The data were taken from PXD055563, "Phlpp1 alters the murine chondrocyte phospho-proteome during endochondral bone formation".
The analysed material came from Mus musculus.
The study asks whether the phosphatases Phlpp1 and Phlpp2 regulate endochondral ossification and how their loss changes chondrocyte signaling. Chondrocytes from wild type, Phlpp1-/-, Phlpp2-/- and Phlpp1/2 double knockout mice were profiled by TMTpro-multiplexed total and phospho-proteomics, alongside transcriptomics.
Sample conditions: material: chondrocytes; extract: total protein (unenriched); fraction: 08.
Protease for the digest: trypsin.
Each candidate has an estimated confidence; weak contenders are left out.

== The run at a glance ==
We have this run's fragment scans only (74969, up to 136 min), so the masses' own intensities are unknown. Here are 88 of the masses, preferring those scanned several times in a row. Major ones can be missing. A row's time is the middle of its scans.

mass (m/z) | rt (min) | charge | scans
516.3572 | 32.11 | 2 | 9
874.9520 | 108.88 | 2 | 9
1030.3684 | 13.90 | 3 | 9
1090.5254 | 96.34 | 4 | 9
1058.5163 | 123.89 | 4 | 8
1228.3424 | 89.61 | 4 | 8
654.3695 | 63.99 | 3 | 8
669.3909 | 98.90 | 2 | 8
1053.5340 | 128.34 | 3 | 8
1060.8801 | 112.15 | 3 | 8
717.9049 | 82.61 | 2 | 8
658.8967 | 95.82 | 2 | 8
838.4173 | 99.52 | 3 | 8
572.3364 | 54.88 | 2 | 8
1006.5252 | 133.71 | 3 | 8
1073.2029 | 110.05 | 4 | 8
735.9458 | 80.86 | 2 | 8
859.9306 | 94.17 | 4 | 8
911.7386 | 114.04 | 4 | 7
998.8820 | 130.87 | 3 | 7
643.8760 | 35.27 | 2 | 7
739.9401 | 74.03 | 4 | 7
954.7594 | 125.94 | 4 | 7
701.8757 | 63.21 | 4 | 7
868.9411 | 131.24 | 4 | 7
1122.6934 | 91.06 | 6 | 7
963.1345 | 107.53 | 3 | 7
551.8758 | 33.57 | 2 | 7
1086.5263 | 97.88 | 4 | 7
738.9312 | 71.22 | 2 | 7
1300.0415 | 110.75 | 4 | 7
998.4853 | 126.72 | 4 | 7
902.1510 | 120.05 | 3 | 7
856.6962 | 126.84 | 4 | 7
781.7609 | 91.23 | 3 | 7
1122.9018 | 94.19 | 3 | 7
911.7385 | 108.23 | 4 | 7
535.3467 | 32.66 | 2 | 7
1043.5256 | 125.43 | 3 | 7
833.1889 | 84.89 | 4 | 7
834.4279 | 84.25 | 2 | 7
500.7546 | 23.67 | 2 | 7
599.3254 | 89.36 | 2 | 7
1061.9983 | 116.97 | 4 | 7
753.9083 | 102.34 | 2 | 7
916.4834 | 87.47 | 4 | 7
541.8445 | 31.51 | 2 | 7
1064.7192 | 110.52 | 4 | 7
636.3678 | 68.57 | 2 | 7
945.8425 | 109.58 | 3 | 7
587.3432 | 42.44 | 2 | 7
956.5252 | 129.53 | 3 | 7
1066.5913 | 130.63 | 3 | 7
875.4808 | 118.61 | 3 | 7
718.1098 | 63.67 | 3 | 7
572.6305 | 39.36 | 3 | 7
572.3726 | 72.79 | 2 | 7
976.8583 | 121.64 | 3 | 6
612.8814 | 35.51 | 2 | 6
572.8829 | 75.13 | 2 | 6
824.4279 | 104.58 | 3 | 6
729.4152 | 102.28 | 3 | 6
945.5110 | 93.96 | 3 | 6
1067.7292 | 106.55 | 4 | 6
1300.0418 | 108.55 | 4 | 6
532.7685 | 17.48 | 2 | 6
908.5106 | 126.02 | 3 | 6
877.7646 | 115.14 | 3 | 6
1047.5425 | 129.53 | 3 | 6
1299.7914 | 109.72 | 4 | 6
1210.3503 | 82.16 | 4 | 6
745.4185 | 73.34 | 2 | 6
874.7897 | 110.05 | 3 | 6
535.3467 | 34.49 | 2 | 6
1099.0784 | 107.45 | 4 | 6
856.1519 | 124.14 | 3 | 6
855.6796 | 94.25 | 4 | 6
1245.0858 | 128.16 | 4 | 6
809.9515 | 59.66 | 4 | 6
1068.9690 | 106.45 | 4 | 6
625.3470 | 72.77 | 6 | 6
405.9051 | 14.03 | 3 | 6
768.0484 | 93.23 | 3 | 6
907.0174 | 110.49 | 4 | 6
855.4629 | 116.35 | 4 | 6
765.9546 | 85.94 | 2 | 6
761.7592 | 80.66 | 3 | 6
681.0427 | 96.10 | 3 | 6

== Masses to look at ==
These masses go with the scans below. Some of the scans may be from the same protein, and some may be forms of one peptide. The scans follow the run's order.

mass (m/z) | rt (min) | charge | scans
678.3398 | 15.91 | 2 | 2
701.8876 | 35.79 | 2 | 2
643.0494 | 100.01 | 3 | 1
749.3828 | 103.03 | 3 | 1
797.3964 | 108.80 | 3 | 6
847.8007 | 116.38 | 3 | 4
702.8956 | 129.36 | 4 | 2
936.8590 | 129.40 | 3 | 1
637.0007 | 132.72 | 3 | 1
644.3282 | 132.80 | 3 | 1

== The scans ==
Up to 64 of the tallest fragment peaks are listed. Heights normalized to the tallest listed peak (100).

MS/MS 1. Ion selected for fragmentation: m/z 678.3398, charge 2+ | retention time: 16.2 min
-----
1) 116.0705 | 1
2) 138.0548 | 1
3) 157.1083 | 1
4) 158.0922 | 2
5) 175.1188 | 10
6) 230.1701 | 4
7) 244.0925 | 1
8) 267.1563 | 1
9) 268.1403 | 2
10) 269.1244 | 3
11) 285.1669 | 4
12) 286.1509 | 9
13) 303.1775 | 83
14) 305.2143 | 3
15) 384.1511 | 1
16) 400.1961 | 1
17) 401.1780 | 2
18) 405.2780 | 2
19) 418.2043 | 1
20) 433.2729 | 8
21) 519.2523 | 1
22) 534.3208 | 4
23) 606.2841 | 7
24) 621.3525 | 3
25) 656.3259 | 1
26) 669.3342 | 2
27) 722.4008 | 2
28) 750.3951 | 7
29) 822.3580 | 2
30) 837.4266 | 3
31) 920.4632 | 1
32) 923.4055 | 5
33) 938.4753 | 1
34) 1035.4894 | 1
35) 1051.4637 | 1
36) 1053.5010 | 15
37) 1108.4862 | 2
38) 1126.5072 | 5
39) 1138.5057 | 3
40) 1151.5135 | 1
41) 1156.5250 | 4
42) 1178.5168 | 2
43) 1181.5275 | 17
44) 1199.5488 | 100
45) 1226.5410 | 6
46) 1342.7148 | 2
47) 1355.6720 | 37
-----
Assigned peaks:
175.1188,y1
303.1775,y2
418.2043,y3
519.2523,y4
606.2841,y5
822.3580,y7
923.4055,y8
433.2729,b1
534.3208,b2
621.3525,b3
750.3951,b4
837.4266,b5
938.4753,b6
1053.5010,b7
157.1083,y1-H2O
158.0922,y1-NH3
285.1669,y2-H2O
286.1509,y2-NH3
400.1961,y3-H2O
401.1780,y3-NH3
920.4632,b6-H2O
1035.4894,b7-H2O
405.2780,a1
722.4008,a4
669.3342,prec-H2O 2+
1355.6720,prec
244.0925,N(+0.98)Q internal
305.2143,intact tag
Call: (+304.21)-QTSESTN(+0.98)QR
Match confidence: 99%

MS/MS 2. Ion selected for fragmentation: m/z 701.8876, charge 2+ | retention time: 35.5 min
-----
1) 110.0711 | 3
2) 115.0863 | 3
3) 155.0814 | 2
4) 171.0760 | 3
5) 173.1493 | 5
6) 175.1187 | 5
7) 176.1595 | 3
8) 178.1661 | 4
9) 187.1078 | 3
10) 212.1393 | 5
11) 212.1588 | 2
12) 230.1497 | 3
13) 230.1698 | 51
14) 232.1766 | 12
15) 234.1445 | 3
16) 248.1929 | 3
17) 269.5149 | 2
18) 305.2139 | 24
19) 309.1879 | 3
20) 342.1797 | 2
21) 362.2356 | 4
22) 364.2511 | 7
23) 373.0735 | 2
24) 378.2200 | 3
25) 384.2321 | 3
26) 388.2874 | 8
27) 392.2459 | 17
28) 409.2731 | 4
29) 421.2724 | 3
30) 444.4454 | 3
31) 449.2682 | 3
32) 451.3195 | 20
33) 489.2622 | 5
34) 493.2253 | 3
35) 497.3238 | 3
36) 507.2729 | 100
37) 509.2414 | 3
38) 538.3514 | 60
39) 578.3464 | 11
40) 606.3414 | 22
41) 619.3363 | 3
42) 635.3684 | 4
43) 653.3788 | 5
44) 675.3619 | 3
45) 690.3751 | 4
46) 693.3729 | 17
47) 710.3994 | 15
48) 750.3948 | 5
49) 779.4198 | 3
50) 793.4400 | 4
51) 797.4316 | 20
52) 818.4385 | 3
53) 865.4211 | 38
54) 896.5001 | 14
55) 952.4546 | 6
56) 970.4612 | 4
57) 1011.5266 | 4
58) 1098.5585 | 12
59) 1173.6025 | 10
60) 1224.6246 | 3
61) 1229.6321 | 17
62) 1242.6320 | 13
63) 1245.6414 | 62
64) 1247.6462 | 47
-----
Assigned peaks:
451.3195,y1
538.3514,y2
653.3788,y3
710.3994,y4
797.4316,y5
896.5001,y6
1011.5266,y7
392.2459,b1
507.2729,b2
606.3414,b3
693.3729,b4
750.3948,b5
865.4211,b6
952.4546,b7
635.3684,y3-H2O
779.4198,y5-H2O
489.2622,b2-H2O
675.3619,b4-H2O
364.2511,a1
578.3464,a3
187.1078,VS internal
305.2139,intact tag
Call: (+304.21)-SDVSGDSK(+304.21)
Match confidence: 99%

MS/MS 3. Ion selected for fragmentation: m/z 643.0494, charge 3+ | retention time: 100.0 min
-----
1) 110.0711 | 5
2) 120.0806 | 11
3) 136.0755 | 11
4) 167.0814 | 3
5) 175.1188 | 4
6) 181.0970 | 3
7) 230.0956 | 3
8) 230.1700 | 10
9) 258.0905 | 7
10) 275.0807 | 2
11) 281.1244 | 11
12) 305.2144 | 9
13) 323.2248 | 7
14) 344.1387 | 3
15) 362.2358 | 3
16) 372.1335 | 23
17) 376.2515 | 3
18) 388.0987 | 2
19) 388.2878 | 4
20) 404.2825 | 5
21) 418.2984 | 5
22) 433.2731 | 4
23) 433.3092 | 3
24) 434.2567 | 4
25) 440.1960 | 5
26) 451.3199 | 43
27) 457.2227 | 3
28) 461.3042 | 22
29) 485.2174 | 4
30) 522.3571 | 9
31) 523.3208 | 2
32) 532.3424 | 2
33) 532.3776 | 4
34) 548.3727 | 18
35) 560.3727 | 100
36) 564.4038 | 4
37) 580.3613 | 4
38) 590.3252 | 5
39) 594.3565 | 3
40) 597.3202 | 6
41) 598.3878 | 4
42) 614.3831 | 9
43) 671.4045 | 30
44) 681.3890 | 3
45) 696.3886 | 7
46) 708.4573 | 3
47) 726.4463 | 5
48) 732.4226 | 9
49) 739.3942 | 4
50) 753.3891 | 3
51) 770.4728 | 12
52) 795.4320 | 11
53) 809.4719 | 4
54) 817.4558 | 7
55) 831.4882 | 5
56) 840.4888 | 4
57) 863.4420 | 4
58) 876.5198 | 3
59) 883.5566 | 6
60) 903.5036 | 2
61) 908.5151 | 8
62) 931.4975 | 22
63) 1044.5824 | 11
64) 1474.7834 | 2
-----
Assigned peaks:
451.3199,y1
614.3831,y2
671.4045,y3
770.4728,y4
883.5566,y5
362.2358,b1
461.3042,b2
560.3727,b3
817.4558,b5
931.4975,b6
1044.5824,b7
433.3092,a2
532.3776,a3
903.5036,a6
230.0956,PC(+57.02)-CO internal
258.0905,PC(+57.02) internal
275.0807,C(+57.02)N internal
372.1335,PC(+57.02)N internal
485.2174,PC(+57.02)NI internal
136.0755,imm. Y
305.2144,intact tag
Call: (+304.21)-GVVPC(+57.02)NILVGYK(+304.21)
Match confidence: 99%

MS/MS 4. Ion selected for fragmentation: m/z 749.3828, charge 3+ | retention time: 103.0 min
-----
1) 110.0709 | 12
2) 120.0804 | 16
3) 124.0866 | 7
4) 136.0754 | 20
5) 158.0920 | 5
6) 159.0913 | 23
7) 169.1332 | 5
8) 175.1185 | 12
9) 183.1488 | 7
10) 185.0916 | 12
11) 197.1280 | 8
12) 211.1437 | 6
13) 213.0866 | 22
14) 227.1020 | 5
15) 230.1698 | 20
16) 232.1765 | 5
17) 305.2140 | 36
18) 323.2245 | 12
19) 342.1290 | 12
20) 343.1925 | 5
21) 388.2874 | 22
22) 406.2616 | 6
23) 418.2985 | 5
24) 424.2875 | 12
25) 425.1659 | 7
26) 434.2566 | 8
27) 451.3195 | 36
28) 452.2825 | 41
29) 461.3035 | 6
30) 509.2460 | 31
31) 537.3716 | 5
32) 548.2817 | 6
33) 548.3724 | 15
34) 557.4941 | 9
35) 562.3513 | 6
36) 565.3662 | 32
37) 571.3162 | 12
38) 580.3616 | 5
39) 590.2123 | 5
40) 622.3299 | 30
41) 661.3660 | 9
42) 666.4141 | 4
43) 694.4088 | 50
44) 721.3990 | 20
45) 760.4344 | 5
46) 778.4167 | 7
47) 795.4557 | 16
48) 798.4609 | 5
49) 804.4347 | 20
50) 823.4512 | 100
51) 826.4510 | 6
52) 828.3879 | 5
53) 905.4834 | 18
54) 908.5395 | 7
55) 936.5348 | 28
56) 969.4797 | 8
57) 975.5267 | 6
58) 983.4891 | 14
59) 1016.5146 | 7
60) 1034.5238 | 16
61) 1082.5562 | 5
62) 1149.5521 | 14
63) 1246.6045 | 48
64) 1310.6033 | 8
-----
Assigned peaks:
175.1185,y1
509.2460,y4
622.3299,y5
721.3990,y6
969.4797,y8
1310.6033,y11
452.2825,b1
565.3662,b2
694.4088,b3
823.4512,b4
936.5348,b5
158.0920,y1-NH3
804.4347,y7-CH4SO
905.4834,y8-CH4SO
1034.5238,y9-CH4SO
1149.5521,y10-CH4SO
1246.6045,y11-CH4SO
424.2875,a1
537.3716,a2
666.4141,a3
795.4557,a4
908.5395,a5
183.1488,IP-CO internal
185.0916,PD-CO internal
211.1437,IP internal
213.0866,PD internal
342.1290,PDE internal
590.2123,PDETM(+15.99) internal
120.0804,imm. F
136.0754,imm. Y
305.2140,intact tag
Call: (+304.21)-FIEEIPDETM(+15.99)VIGNYR
Match confidence: 98%

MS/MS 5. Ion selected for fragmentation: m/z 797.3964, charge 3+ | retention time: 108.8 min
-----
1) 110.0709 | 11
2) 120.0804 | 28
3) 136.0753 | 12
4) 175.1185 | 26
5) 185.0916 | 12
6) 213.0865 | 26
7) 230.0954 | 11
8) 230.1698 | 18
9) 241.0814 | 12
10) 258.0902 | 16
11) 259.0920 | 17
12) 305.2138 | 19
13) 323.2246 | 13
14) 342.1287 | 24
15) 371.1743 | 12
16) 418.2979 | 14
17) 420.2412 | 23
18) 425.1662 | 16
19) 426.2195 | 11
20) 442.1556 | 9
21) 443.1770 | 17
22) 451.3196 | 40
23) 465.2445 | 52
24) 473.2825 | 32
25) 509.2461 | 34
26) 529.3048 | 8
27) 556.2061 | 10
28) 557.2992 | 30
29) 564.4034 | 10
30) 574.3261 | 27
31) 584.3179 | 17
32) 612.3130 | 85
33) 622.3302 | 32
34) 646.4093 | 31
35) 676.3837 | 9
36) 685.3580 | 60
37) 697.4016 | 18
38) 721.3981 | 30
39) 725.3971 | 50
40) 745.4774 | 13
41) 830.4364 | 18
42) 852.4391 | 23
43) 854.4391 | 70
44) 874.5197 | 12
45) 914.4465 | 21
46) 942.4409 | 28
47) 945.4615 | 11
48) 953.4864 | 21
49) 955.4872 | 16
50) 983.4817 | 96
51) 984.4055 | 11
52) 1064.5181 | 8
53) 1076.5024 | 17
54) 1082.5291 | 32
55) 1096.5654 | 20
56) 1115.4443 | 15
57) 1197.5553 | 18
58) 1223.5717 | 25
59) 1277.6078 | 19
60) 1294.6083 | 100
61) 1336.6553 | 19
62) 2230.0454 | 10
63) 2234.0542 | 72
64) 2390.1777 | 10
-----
Compared with scan 4, this peptide measures about 144.04 Da heavier. The peaks in common include that scan's y1, y4, y5 and y6.
Assigned peaks:
175.1185,y1
509.2461,y4
622.3302,y5
721.3981,y6
852.4391,y7
953.4864,y8
1082.5291,y9
1197.5553,y10
1294.6083,y11
465.2445,b1
612.3130,b2
725.3971,b3
854.4391,b4
983.4817,b5
1096.5654,b6
1064.5181,y9-H2O
584.3179,a2
697.4016,a3
955.4872,a5
2390.1777,prec
185.0916,PD-CO internal
213.0865,PD internal
241.0814,EE-H2O internal
259.0920,EE internal
342.1287,PDE internal
443.1770,PDET internal
120.0804,imm. F
136.0753,imm. Y
305.2138,intact tag
Call: (+304.21)-C(+57.02)FIEEIPDETMVIGNYR
Match confidence: 99%

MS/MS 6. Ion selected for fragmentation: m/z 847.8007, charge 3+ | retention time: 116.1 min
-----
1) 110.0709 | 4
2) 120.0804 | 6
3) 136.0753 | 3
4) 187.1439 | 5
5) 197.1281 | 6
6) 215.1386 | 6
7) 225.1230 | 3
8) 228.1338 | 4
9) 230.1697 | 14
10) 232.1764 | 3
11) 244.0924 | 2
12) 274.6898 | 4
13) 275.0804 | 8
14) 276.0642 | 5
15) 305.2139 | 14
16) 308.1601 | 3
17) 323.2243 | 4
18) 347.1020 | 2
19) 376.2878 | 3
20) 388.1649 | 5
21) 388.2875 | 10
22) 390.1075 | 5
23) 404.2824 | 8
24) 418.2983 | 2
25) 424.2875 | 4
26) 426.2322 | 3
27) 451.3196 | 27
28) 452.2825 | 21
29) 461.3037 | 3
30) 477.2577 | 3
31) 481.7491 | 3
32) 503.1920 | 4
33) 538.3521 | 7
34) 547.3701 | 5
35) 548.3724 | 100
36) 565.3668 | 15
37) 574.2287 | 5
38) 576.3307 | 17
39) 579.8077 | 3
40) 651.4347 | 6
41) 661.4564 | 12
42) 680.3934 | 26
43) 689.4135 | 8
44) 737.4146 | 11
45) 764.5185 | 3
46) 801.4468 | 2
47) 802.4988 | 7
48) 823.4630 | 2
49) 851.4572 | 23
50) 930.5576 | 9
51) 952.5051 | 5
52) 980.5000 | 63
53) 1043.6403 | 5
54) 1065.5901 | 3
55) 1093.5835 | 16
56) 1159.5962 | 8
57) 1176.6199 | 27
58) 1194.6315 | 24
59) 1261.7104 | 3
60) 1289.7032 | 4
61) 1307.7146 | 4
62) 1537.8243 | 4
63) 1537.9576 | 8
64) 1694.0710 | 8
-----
Assigned peaks:
451.3196,y1
548.3724,y2
274.6898,y2 2+
661.4564,y3
452.2825,b1
565.3668,b2
680.3934,b3
737.4146,b4
851.4572,b5
980.5000,b6
1093.5835,b7
1194.6315,b8
1307.7146,b9
1176.6199,b8-H2O
1289.7032,b9-H2O
424.2875,a1
823.4630,a5
952.5051,a6
1065.5901,a7
187.1439,LT-CO internal
197.1281,LT-H2O internal
215.1386,LT internal
228.1338,NL internal
244.0924,NE internal
275.0804,C(+57.02)N internal
276.0642,DC(+57.02) internal
347.1020,ADC(+57.02) internal
388.1649,C(+57.02)NL internal
390.1075,DC(+57.02)N internal
503.1920,DC(+57.02)NL internal
120.0804,imm. F
305.2139,intact tag
Call: (+304.21)-FLDGNELTLADC(+57.02)NLLPK(+304.21)
Match confidence: 99%

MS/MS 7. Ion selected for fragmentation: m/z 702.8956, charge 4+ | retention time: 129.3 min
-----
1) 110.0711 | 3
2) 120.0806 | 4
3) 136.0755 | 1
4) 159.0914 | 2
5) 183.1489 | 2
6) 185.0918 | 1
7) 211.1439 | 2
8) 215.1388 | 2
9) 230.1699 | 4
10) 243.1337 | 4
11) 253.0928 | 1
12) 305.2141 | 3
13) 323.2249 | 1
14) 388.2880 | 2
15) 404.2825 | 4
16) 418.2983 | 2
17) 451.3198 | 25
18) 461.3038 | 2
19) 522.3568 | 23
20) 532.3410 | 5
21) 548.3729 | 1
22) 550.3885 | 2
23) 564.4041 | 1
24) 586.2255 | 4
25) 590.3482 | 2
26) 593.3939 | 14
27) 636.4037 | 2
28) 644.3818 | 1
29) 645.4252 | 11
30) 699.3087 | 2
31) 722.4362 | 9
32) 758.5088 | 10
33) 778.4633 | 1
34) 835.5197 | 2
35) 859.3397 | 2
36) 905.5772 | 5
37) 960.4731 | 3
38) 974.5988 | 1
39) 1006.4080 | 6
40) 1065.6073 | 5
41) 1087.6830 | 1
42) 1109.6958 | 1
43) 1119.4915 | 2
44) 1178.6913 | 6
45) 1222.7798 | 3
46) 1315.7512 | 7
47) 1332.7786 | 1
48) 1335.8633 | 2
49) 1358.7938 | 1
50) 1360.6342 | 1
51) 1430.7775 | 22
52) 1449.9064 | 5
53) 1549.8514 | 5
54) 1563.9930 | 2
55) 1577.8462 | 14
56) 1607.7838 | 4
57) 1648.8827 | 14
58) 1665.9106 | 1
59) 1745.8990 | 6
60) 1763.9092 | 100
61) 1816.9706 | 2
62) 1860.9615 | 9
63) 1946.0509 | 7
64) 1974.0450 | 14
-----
Assigned peaks:
451.3198,y1
522.3568,y2
593.3939,y3
722.4362,y4
835.5197,y5
404.2825,b1
461.3038,b2
532.3410,b3
645.4252,b4
758.5088,b5
905.5772,b6
1065.6073,b7
1178.6913,b8
1315.7512,b9
1430.7775,b10
1577.8462,b11
1648.8827,b12
1763.9092,b13
1860.9615,b14
1974.0450,b15
1745.8990,b13-H2O
1549.8514,a11
1946.0509,a15
183.1489,PL-CO internal
211.1439,PL internal
215.1388,LE-CO internal
243.1337,LE internal
253.0928,HD internal
110.0711,imm. H
120.0806,imm. F
305.2141,intact tag
Call: (+304.21)-VGALIFC(+57.02)LHDFADPLLEAAK(+304.21)
Match confidence: 99%

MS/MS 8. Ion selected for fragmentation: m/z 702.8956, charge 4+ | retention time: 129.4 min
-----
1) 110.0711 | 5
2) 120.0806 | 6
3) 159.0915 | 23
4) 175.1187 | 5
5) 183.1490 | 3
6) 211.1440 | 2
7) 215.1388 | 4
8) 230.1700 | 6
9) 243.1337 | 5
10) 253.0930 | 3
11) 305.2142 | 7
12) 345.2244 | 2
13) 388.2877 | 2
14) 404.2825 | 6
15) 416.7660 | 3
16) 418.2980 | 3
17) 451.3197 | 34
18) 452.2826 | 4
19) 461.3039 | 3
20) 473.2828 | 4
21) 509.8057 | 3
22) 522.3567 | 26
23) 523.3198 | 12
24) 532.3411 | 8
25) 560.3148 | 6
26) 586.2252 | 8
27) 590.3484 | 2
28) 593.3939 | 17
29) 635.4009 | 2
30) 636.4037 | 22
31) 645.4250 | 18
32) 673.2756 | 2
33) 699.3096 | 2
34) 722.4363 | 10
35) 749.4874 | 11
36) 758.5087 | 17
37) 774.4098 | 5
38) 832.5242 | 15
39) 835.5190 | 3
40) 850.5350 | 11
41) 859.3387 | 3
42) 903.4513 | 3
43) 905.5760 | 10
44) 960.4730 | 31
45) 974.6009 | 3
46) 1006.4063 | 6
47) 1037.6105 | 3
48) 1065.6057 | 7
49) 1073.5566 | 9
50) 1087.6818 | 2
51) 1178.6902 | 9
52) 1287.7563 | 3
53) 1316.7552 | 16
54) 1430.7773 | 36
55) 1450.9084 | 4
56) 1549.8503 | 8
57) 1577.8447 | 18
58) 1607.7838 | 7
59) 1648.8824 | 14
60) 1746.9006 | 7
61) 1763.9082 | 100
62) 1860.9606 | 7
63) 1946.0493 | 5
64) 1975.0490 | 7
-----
The same precursor as scan 7 and at about the same time. Recurring here: scan 7's b12, b13, b14, y1, y2, y3, y4 and y5.
Assigned peaks:
451.3197,y1
522.3567,y2
593.3939,y3
722.4363,y4
835.5190,y5
404.2825,b1
461.3039,b2
532.3411,b3
645.4250,b4
758.5087,b5
905.5760,b6
1065.6057,b7
1178.6902,b8
1430.7773,b10
1577.8447,b11
1648.8824,b12
1763.9082,b13
1860.9606,b14
1037.6105,a7
183.1490,PL-CO internal
211.1440,PL internal
215.1388,LE-CO internal
243.1337,LE internal
253.0930,HD internal
110.0711,imm. H
120.0806,imm. F
305.2142,intact tag
Call: (+304.21)-VGALIFC(+57.02)LHDFADPLLEAAK(+304.21)
Match confidence: 99%
Apparently also in the isolation window: (+304.21)-FALITWIGEDVSGLQR/3 at m/z 703.73, with y1 175.1187, y4 473.2828, b2 523.3198, y5 560.3148, b3 636.4037, b4 749.4874, y7 774.4098, b5 850.5350, y8 903.4513, y9 960.4730, y10 1073.5566, b11 1549.8503

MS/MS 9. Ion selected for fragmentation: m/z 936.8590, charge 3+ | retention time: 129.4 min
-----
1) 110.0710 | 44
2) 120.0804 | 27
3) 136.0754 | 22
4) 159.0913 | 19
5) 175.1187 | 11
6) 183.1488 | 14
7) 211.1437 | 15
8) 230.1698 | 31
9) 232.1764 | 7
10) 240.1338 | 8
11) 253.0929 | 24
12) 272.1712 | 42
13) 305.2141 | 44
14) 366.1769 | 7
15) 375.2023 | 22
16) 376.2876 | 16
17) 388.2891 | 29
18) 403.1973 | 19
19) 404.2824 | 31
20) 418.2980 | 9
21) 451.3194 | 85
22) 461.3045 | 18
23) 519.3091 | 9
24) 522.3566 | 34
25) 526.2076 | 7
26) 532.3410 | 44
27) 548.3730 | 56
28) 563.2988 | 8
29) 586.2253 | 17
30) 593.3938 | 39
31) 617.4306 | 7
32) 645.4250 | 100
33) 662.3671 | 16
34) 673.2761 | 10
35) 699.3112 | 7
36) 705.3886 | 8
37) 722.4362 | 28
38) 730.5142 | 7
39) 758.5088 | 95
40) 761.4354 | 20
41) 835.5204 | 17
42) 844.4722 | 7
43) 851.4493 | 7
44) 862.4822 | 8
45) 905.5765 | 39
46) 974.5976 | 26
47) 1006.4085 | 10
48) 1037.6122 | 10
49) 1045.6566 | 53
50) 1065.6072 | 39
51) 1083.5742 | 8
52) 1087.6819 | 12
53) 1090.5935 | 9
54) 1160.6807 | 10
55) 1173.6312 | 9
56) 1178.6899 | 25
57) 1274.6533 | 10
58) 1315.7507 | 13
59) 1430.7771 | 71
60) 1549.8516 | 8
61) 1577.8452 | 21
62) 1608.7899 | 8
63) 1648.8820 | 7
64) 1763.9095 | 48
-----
The same neutral mass as scan 7, in a different charge state and at about the same time. Shared peaks include scan 7's b11, b12, b13, y1, y2, y3, y4 and y5.
Assigned peaks:
451.3194,y1
522.3566,y2
593.3938,y3
722.4362,y4
835.5204,y5
1045.6566,y7
1160.6807,y8
404.2824,b1
461.3045,b2
532.3410,b3
645.4250,b4
758.5088,b5
905.5765,b6
1065.6072,b7
1178.6899,b8
1315.7507,b9
1430.7771,b10
1577.8452,b11
1648.8820,b12
1763.9095,b13
376.2876,a1
617.4306,a4
730.5142,a5
1037.6122,a7
1549.8516,a11
183.1488,PL-CO internal
211.1437,PL internal
253.0929,HD internal
366.1769,LHD internal
526.2076,C(+57.02)LHD internal
110.0710,imm. H
120.0804,imm. F
305.2141,intact tag
Call: (+304.21)-VGALIFC(+57.02)LHDFADPLLEAAK(+304.21)
Match confidence: 99%

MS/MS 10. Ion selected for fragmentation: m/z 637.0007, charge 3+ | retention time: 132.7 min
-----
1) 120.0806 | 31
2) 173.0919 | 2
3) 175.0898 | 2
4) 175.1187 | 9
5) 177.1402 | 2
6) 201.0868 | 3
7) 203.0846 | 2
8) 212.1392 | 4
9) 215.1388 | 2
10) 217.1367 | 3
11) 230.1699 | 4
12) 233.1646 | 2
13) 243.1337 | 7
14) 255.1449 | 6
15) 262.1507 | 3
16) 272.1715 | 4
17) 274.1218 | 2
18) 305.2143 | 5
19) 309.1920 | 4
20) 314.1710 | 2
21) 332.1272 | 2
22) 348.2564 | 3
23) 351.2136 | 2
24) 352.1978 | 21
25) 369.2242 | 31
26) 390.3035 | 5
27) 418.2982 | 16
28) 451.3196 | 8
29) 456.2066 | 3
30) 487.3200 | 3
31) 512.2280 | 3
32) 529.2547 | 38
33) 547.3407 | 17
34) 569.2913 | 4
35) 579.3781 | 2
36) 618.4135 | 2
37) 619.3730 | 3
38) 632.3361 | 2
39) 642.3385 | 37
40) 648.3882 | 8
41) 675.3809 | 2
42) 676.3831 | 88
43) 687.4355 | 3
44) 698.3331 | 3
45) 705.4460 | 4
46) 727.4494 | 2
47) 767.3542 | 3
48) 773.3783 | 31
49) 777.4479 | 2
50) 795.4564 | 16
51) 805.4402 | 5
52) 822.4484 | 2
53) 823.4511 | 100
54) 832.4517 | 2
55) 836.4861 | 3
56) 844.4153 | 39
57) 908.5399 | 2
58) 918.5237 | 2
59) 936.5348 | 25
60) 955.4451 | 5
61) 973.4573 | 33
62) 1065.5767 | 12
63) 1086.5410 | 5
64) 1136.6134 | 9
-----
Assigned peaks:
175.1187,y1
272.1715,y2
369.2242,y3
529.2547,y4
642.3385,y5
773.3783,y6
844.4153,y7
973.4573,y8
1086.5410,y9
418.2982,b1
547.3407,b2
676.3831,b3
823.4511,b4
936.5348,b5
1065.5767,b6
1136.6134,b7
255.1449,y2-NH3
351.2136,y3-H2O
352.1978,y3-NH3
512.2280,y4-NH3
955.4451,y8-H2O
805.4402,b4-H2O
918.5237,b5-H2O
390.3035,a1
648.3882,a3
795.4564,a4
908.5399,a5
173.0919,EA-CO internal
175.0898,AM-CO internal
201.0868,EA internal
203.0846,AM internal
215.1388,LE-CO internal
243.1337,LE internal
274.1218,LC(+57.02) internal
314.1710,LEA internal
332.1272,EAM internal
120.0806,imm. F
305.2143,intact tag
Call: (+304.21)-IEEFLEAMLC(+57.02)PPR
Match confidence: 99%

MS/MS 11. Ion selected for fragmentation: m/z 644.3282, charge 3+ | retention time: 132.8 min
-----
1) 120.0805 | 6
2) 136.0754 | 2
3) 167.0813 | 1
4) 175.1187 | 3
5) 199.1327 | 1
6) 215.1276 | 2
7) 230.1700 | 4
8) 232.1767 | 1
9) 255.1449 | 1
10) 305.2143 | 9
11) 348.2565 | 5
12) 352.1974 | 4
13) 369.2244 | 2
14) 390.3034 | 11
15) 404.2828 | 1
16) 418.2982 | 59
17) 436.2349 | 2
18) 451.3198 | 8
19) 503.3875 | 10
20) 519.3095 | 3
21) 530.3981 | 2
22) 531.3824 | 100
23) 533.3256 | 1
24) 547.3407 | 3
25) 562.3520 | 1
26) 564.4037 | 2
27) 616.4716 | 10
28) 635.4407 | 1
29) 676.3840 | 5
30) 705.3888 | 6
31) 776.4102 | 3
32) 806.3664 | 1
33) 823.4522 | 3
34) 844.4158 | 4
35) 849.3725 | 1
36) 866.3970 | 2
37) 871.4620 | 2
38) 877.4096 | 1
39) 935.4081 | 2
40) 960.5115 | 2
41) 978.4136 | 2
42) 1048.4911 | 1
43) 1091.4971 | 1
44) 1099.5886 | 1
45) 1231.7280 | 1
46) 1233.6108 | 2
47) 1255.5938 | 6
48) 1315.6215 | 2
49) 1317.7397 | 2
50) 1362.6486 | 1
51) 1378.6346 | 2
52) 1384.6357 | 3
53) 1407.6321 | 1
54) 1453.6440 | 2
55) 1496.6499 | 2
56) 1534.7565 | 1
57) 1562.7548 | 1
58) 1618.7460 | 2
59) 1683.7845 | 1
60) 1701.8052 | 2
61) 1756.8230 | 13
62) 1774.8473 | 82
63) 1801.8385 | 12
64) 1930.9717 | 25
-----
Relative to scan 10, this peptide measures about 21.98 Da heavier. The peaks in common include scan 10's b1, b2, b3, b4, y1, y3 and y7.
Assigned peaks:
175.1187,y1
369.2244,y3
844.4158,y7
1255.5938,y10
1384.6357,y11
418.2982,b1
547.3407,b2
676.3840,b3
823.4522,b4
1562.7548,b10
255.1449,y2-NH3
352.1974,y3-NH3
978.4136,y8-NH3
1091.4971,y9-NH3
1496.6499,y12-NH3
390.3034,a1
1534.7565,a10
1930.9717,prec
120.0805,imm. F
305.2143,intact tag
Call: (+304.21)-IEEFLEAMLC(+57.02)PPR, carrying a sodium ion in place of a proton (+21.982 Da) at an undetermined site
Match confidence: 90%

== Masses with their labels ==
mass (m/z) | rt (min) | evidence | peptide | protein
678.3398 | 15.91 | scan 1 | (+304.21)-QTSESTN(+0.98)QR | Tmed9
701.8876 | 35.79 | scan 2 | (+304.21)-SDVSGDSK(+304.21) | Pak1ip1
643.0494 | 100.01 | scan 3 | (+304.21)-GVVPC(+57.02)NILVGYK(+304.21) | Serinc1
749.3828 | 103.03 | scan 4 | (+304.21)-FIEEIPDETM(+15.99)VIGNYR | Tmed9 (or a close relative)
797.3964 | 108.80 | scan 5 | (+304.21)-C(+57.02)FIEEIPDETMVIGNYR | Tmed9 (or a close relative)
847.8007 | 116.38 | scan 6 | (+304.21)-FLDGNELTLADC(+57.02)NLLPK(+304.21) | Clic1
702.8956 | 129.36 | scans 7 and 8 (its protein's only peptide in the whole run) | (+304.21)-VGALIFC(+57.02)LHDFADPLLEAAK(+304.21) | Cers5 (rests on one peptide)
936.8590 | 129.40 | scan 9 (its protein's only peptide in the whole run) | (+304.21)-VGALIFC(+57.02)LHDFADPLLEAAK(+304.21) | Cers5 (rests on one peptide)
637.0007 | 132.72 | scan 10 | (+304.21)-IEEFLEAMLC(+57.02)PPR | Clic1
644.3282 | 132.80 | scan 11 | (+304.21)-IEEFLEAMLC(+57.02)PPR and a sodium ion in place of a proton (+21.982 Da), position not fixed by the fragments | Clic1

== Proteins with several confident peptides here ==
- Scans 1, 4 and 5: 3 peptides of Transmembrane emp24 domain-containing protein 9 (Tmed9, Q99KF1). These scans cover residues 49-65 and 194-202 of its 235 residues. 2 of the peptides could also come from a close relative.
- Scans 6, 10 and 11: 2 peptides of Chloride intracellular channel protein 1 (Clic1, Q9Z1Q5). These scans cover residues 80-92 and 167-183 of its 241 residues.